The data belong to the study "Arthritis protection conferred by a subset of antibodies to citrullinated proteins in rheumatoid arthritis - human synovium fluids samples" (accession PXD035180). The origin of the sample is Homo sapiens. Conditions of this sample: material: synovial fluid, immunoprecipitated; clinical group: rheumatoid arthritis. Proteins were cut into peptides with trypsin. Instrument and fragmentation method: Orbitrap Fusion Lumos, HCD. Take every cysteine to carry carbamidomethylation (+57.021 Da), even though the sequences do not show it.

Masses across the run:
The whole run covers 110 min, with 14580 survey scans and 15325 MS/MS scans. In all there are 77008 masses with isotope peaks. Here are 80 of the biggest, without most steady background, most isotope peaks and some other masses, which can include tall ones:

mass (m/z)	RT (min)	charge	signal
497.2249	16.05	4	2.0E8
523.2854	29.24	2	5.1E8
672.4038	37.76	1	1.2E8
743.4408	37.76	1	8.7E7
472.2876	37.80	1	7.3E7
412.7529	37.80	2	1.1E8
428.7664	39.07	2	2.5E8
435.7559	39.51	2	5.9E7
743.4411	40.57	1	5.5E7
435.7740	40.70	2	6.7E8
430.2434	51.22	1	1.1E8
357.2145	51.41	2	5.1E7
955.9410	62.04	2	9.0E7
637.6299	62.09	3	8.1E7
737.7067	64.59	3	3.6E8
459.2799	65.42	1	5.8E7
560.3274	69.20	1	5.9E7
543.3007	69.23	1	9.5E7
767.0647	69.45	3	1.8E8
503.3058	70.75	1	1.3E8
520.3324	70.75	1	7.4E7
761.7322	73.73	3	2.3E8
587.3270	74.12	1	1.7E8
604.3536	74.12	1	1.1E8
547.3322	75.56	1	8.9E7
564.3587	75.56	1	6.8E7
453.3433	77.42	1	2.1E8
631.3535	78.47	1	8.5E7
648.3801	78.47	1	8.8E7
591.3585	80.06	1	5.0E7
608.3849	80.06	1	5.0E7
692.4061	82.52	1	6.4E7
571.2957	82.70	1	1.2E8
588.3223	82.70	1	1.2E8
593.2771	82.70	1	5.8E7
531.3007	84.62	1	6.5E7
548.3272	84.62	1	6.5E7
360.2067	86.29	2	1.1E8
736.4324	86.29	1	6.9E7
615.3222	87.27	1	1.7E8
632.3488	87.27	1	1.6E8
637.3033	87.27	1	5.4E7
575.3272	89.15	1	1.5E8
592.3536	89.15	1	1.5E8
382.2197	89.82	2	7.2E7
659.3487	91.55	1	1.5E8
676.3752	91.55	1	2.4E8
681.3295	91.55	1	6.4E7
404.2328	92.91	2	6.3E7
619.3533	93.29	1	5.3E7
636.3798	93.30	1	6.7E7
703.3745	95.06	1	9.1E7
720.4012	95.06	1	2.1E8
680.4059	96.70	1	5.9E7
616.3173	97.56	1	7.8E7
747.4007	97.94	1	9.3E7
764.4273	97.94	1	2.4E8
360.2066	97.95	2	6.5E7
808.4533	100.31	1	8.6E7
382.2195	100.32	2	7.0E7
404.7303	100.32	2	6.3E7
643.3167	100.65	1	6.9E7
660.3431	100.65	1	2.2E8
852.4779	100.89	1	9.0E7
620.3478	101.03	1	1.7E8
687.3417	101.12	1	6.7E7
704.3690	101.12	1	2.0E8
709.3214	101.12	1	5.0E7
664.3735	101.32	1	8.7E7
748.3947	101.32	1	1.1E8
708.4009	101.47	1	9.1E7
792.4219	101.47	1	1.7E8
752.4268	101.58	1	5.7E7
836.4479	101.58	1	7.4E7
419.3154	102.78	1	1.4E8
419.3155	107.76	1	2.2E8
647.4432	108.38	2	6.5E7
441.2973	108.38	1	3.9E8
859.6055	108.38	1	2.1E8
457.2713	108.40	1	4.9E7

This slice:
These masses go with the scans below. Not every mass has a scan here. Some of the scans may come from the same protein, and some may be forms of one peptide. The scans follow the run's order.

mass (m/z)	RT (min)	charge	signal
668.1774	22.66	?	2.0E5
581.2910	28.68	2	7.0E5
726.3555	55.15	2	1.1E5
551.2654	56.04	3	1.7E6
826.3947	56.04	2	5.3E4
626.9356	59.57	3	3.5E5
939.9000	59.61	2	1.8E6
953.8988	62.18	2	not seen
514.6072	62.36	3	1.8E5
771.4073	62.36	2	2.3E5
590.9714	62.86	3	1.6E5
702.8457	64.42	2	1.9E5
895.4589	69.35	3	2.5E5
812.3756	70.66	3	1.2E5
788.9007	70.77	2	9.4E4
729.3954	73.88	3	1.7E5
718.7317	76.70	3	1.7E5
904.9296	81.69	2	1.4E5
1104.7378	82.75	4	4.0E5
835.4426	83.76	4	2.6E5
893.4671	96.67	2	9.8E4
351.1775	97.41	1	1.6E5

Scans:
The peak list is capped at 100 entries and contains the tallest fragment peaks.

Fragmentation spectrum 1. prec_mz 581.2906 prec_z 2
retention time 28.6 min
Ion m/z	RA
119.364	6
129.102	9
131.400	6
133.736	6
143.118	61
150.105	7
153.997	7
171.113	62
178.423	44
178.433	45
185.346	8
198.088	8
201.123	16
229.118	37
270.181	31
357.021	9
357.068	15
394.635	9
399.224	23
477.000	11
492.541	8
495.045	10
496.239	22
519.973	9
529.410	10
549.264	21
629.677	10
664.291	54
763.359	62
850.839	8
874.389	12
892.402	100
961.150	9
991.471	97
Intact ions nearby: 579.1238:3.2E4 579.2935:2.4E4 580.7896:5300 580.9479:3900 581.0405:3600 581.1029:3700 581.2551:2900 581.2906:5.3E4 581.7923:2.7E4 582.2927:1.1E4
Proposed peptide: AVVEVDESGTR
ID confidence: 0.99
From: Plasma serine protease inhibitor (SERPINA5, P05154)
Fragment matches: 143.118 = a2; 171.113 = b2; 201.123 = internal VE-CO; 229.118 = internal VE; 270.181 = b3; 399.224 = b4; 496.239 = y9++; 549.264 = y5; 664.291 = y6; 763.359 = y7; 874.389 = y8-H2O; 892.402 = y8; 991.471 = y9

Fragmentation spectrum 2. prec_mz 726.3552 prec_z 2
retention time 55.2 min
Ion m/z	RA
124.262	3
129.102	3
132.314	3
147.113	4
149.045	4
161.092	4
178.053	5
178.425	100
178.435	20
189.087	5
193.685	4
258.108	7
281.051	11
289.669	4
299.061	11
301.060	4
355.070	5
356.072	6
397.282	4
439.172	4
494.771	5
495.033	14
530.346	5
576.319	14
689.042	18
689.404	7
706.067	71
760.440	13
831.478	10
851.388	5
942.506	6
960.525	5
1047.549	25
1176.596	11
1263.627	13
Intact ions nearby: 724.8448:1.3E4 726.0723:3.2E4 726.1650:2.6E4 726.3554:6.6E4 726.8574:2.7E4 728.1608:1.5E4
Proposed peptide: STSEST[+27.9949]AALGCLVK
ID confidence: 0.85
From: Immunoglobulin heavy constant gamma 4 (IGHG4, P01861) (or a close relative)
Fragment matches: 129.102 = y1-H2O; 147.113 = y1; 161.092 = a2; 189.087 = b2; 258.108 = b3-H2O; 576.319 = y5; 689.404 = y6; 760.440 = y7; 831.478 = y8; 942.506 = y9-H2O; 960.525 = y9; 1047.549 = y10; 1176.596 = y11; 1263.627 = y12

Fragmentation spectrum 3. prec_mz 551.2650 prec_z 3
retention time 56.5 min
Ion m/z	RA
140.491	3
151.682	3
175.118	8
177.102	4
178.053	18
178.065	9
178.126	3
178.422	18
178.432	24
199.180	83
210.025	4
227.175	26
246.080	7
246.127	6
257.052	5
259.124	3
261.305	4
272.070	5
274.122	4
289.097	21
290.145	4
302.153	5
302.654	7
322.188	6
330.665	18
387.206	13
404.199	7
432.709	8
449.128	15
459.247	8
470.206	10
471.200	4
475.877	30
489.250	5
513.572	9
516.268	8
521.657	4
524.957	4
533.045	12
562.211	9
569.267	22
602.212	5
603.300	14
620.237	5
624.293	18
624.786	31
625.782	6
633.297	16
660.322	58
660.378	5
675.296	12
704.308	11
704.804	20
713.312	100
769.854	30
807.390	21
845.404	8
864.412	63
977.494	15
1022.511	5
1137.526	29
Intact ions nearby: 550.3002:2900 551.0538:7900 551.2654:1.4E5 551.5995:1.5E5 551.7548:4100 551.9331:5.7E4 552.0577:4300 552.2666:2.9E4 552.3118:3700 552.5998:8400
Proposed peptide: LLCQCLGFGSGHFR
ID confidence: 0.99
From: Fibronectin (FN1, P02751)
Fragment matches: 175.118 = y1; 199.180 = a2; 227.175 = b2; 246.127 = internal LC-CO; 274.122 = internal LC; 289.097 = internal CQ; 302.153 = y5++; 322.188 = y2; 330.665 = y6++; 387.206 = b3; 404.199 = y7++; 432.709 = y8++; 449.128 = internal CQC; 459.247 = y3; 475.877 = y12+++; 489.250 = y9++; 513.572 = y13+++; 516.268 = y4; 562.211 = internal LCQC; 569.267 = y10++; 603.300 = y5; 624.293 = y11-H2O++; 624.786 = y11-NH3++; 633.297 = y11++; 660.322 = y6; 675.296 = b5; 704.308 = y12-H2O++; 704.804 = y12-NH3++; 713.312 = y12++; 769.854 = y13++; 807.390 = y7; 845.404 = b7; 864.412 = y8; 977.494 = y9; 1137.526 = y10

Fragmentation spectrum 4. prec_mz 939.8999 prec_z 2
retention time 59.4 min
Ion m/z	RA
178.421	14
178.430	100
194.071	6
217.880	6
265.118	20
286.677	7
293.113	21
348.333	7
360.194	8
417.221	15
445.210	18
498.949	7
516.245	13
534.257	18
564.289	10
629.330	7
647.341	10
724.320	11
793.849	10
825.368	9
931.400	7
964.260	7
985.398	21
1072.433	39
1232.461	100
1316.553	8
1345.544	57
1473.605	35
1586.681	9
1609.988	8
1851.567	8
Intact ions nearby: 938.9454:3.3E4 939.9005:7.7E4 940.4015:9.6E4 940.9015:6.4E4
Proposed peptide: EYLGAICSCTCFGGQR
ID confidence: 0.99
From: Fibronectin (FN1, P02751)
Fragment matches: 265.118 = a2; 293.113 = b2; 417.221 = y4; 445.210 = b4-H2O; 516.245 = b5-H2O; 534.257 = b5; 564.289 = y5; 629.330 = b6-H2O; 647.341 = b6; 724.320 = y6; 793.849 = y14++; 825.368 = y7; 985.398 = y8; 1072.433 = y9; 1232.461 = y10; 1345.544 = y11; 1473.605 = y13; 1586.681 = y14

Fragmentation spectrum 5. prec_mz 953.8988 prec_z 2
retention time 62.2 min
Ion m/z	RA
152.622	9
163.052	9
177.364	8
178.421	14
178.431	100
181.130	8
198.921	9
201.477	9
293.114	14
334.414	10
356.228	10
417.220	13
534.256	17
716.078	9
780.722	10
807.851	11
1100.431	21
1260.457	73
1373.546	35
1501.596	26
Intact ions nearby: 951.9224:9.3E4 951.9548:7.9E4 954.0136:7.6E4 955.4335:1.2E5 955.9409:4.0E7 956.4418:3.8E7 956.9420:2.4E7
Proposed peptide: EYLGAICS[+27.9949]CTCFGGQR
ID confidence: 0.25
Not ruled out: EYLGAICSCT[+27.9949]CFGGQR (0.15)
Localization is not certain.
From: Fibronectin (FN1, P02751), if the peptide is right
Fragment matches under the best match: 293.114 = b2; 417.220 = y4; 534.256 = b5; 807.851 = y14++; 1100.431 = y9; 1260.457 = y10; 1373.546 = y11; 1501.596 = y13

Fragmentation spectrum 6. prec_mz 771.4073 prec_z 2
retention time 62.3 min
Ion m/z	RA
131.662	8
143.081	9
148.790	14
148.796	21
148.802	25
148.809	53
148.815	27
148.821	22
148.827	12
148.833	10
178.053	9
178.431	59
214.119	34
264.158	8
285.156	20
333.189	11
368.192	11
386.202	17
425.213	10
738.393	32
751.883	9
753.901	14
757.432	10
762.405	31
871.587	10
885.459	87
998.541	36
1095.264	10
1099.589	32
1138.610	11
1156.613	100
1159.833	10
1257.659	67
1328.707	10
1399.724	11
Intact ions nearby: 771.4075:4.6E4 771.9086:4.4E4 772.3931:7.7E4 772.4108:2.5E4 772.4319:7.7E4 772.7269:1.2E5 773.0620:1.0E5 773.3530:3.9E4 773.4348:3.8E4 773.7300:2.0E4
Proposed peptide: AAAATGTIFTFR[+0.9840]SAR
ID confidence: 0.90
From: Plasma serine protease inhibitor (SERPINA5, P05154)
Fragment matches: 143.081 = b2; 214.119 = b3; 285.156 = b4; 333.189 = y3; 368.192 = b5-H2O; 386.202 = b5; 425.213 = b6-H2O; 738.393 = y6; 762.405 = prec-H2O++; 885.459 = y7; 998.541 = y8; 1099.589 = y9; 1138.610 = y10-H2O; 1156.613 = y10; 1257.659 = y11; 1328.707 = y12; 1399.724 = y13

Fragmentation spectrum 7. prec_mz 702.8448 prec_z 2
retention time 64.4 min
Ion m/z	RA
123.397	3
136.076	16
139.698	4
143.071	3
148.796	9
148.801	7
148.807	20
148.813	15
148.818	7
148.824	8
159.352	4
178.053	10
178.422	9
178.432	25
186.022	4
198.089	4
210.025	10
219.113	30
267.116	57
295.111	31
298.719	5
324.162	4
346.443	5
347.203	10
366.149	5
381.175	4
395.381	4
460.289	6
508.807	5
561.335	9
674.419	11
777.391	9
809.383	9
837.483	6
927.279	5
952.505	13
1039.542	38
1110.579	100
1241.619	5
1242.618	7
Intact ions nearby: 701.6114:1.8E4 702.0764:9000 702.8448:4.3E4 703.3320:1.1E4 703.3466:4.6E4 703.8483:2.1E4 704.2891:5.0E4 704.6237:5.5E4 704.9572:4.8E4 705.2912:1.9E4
Proposed peptide: YMASS[+27.9949]YLTLTAR
ID confidence: 0.90
Fragment matches: 136.076 = Imm-Y; 267.116 = a2; 295.111 = b2; 347.203 = y3; 366.149 = b3; 460.289 = y4; 561.335 = y5; 674.419 = y6; 837.483 = y7; 952.505 = y8; 1039.542 = y9; 1110.579 = y10; 1241.619 = y11; 1242.618 = y11 isotope

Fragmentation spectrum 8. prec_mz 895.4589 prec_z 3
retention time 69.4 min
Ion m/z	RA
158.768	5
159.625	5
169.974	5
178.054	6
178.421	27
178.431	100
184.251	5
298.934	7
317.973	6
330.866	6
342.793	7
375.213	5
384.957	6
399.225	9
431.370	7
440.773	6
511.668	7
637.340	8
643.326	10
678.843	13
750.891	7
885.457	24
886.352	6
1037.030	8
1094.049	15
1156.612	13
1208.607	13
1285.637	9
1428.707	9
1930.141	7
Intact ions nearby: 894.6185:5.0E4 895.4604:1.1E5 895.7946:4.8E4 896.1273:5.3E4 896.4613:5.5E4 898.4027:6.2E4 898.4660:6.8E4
Proposed peptide: AVVEVDESGTRAAAATGTIFTFR[+0.9840]SAR
ID confidence: 0.40
From: Plasma serine protease inhibitor (SERPINA5, P05154), if the peptide is right
Fragment matches: 399.225 = b4; 637.340 = y5; 643.326 = b13++; 678.843 = b14++; 885.457 = y7; 1094.049 = y21++; 1156.612 = y10; 1285.637 = b13

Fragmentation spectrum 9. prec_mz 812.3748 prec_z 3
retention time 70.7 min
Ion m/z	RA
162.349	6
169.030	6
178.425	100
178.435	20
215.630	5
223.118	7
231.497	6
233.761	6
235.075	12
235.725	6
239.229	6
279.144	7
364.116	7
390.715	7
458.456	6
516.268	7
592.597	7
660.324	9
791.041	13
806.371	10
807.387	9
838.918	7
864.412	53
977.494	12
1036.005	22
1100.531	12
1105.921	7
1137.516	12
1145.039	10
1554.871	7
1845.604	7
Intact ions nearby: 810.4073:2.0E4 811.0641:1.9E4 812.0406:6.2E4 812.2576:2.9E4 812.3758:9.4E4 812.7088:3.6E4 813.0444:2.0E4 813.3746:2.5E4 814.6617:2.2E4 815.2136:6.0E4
Proposed peptide: M[+15.9949]SESGFKLLCQCLGFGSGHFR picked at isotope +1
ID confidence: 0.90
From: Fibronectin (FN1, P02751)
Fragment matches: 235.075 = b2; 364.116 = b3; 516.268 = y4; 660.324 = y6; 806.371 = prec-NH3+++; 807.387 = y7; 864.412 = y8; 977.494 = y9; 1036.005 = y18++; 1100.531 = y19++; 1137.516 = y10

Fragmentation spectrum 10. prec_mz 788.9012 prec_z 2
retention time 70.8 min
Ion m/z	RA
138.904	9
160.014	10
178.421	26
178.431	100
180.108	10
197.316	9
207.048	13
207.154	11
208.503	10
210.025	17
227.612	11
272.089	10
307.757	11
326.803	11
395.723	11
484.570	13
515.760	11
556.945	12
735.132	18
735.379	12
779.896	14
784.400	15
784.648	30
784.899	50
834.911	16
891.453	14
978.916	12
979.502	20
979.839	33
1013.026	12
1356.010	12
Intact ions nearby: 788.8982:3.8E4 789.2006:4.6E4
Proposed peptide: unidentified

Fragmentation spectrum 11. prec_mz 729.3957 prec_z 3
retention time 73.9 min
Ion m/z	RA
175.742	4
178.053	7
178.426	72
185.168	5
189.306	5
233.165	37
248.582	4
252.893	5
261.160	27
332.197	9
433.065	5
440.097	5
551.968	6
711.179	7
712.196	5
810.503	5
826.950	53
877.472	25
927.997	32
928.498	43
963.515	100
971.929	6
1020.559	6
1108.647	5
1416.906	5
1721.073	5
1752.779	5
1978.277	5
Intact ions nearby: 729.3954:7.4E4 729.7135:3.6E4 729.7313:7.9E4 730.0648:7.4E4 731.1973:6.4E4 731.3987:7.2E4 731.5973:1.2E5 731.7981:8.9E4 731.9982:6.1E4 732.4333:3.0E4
Proposed peptide: FLATTPNSLLVSW[+31.9898]QPPRAR
ID confidence: 0.30
From: Fibronectin (FN1, P02751), if the peptide is right
Fragment matches: 233.165 = a2; 261.160 = b2; 332.197 = b3; 826.950 = y14++; 877.472 = y15++; 927.997 = y16++; 928.498 = y16++ isotope; 963.515 = y17++

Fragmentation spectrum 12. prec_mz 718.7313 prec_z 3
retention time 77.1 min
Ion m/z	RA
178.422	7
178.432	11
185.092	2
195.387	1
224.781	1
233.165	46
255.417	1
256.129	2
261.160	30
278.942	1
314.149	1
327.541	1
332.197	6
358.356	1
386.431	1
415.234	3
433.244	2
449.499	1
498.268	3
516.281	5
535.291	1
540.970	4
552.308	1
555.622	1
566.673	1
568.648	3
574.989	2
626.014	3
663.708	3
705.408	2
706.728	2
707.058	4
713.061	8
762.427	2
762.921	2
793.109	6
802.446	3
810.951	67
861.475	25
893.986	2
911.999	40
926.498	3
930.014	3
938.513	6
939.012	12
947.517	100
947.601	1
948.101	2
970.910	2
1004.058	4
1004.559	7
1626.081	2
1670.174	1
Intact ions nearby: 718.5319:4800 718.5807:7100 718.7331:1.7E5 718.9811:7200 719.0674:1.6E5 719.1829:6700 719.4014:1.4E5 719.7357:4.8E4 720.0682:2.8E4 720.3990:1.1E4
Proposed peptide: FLATTPNSLLVSWQPPRAR
ID confidence: 0.90
From: Fibronectin (FN1, P02751)
Fragment matches: 233.165 = a2; 261.160 = b2; 332.197 = b3; 415.234 = b4-H2O; 433.244 = b4; 516.281 = b5-H2O; 705.408 = y12++; 713.061 = prec-NH3+++; 762.427 = y13++; 802.446 = y14-NH3++; 810.951 = y14++; 861.475 = y15++; 911.999 = y16++; 938.513 = y17-H2O++; 939.012 = y17-NH3++; 947.517 = y17++; 1004.058 = y18++; 1004.559 = y18++ isotope

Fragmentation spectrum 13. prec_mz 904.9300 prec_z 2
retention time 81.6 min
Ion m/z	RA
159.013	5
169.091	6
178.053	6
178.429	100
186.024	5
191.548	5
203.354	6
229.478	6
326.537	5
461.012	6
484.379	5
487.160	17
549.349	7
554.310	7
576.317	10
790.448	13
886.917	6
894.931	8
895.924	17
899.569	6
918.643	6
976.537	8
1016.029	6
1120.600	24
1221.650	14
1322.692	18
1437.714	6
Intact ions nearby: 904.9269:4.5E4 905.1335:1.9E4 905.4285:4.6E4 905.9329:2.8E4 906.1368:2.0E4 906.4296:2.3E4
Proposed peptide: PGCGDTTGSSVTLGCLVK
ID confidence: 0.90
Fragment matches: 487.160 = b5; 576.317 = y5; 790.448 = y7; 895.924 = prec-H2O++; 976.537 = y9; 1120.600 = y11; 1221.650 = y12; 1322.692 = y13; 1437.714 = y14

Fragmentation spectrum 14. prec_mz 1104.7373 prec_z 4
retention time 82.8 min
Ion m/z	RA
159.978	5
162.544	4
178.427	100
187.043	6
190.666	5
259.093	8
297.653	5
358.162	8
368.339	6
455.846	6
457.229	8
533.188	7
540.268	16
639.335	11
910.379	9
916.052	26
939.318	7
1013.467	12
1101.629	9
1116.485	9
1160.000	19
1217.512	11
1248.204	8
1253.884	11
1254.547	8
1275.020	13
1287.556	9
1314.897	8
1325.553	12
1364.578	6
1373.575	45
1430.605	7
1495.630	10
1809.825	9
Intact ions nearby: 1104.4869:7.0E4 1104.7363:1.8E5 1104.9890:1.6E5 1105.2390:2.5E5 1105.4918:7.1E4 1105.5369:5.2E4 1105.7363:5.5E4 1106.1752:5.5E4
Proposed peptide: EEVVTVGNSVNEGLNQPTDDSCFDPYTVSHYAVGDEWER[+0.9840]
ID confidence: 0.30
From: Fibronectin (FN1, P02751), if the peptide is right
Fragment matches: 259.093 = b2; 358.162 = b3; 457.229 = b4; 540.268 = b5-H2O; 639.335 = b6-H2O; 1116.485 = y18++; 1160.000 = y19++; 1217.512 = y20++; 1253.884 = y33+++; 1275.020 = y21++; 1325.553 = y22++; 1809.825 = y15

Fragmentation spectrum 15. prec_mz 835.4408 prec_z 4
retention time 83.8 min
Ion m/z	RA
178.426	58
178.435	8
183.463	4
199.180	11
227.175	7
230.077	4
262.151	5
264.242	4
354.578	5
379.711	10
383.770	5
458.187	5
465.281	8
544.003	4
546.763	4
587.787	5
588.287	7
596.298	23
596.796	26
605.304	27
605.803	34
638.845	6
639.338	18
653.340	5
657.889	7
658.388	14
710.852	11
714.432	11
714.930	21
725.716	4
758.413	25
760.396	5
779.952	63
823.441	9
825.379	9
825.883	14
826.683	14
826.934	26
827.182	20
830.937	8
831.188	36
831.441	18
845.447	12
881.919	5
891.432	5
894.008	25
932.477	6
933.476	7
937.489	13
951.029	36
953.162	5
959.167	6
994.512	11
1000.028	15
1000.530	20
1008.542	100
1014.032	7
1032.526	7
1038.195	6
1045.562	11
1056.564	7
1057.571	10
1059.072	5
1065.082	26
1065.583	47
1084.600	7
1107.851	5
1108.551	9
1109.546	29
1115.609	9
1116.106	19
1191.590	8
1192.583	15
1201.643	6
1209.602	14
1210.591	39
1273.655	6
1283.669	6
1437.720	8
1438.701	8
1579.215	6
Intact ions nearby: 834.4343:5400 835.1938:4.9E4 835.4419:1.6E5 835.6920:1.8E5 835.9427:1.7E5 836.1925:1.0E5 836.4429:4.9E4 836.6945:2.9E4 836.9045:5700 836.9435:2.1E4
Proposed peptide: no peptide assigned

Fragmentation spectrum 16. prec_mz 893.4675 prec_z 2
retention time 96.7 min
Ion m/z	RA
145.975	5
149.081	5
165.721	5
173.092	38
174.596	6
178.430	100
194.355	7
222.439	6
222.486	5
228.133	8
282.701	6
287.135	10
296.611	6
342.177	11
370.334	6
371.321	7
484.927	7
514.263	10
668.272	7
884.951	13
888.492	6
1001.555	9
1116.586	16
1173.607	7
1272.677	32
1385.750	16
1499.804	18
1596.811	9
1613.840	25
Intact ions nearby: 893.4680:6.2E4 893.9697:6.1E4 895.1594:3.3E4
Proposed peptide: VALFRDWIDGVLNNPG
ID confidence: 0.90
From: Azurocidin (AZU1, P20160)
Fragment matches: 173.092 = y2; 228.133 = internal LN; 287.135 = y3; 342.177 = internal LNN; 514.263 = y5; 884.951 = prec-NH3++; 1001.555 = b8; 1116.586 = b9; 1173.607 = b10; 1272.677 = b11; 1385.750 = b12; 1499.804 = b13; 1596.811 = b14-NH3; 1613.840 = b14

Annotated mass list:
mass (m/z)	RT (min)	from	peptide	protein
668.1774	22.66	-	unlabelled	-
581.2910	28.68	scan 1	AVVEVDESGTR	SERPINA5
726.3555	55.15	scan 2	STSEST[+27.9949]AALGCLVK	IGHG4 (or a close relative)
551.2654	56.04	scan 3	LLCQCLGFGSGHFR	FN1
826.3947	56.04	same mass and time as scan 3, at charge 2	LLCQCLGFGSGHFR	FN1
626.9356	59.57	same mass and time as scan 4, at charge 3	EYLGAICSCTCFGGQR	FN1
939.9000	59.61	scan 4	EYLGAICSCTCFGGQR	FN1
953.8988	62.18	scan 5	EYLGAICS[+27.9949]CTCFGGQR (only a guess)	FN1, if the peptide is right
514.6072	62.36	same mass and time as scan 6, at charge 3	AAAATGTIFTFR[+0.9840]SAR	SERPINA5
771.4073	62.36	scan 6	AAAATGTIFTFR[+0.9840]SAR	SERPINA5
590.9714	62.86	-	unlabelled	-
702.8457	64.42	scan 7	YMASS[+27.9949]YLTLTAR	-
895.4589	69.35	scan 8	AVVEVDESGTRAAAATGTIFTFR[+0.9840]SAR (only a guess)	SERPINA5, if the peptide is right
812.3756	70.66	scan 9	M[+15.9949]SESGFKLLCQCLGFGSGHFR picked at isotope +1	FN1
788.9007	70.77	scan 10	unlabelled	-
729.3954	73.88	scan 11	FLATTPNSLLVSW[+31.9898]QPPRAR (only a guess)	FN1, if the peptide is right
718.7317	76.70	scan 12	FLATTPNSLLVSWQPPRAR	FN1
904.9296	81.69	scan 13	PGCGDTTGSSVTLGCLVK	-
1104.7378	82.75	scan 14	EEVVTVGNSVNEGLNQPTDDSCFDPYTVSHYAVGDEWER[+0.9840] (only a guess)	FN1, if the peptide is right
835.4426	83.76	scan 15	unlabelled	-
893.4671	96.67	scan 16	VALFRDWIDGVLNNPG	AZU1
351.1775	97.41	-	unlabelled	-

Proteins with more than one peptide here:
- Scans 1 and 6: 2 peptides of Plasma serine protease inhibitor (SERPINA5, P05154). These scans cover residues 351-376 of its 406 residues. Scan 8 may belong here too.
- Scans 3, 4, 9 and 12: 4 peptides of Fibronectin (FN1, P02751). These scans cover residues 2002-2020, 2315-2335 and 2402-2417 of its 2477 residues. Scans 5, 11 and 14 may belong here too.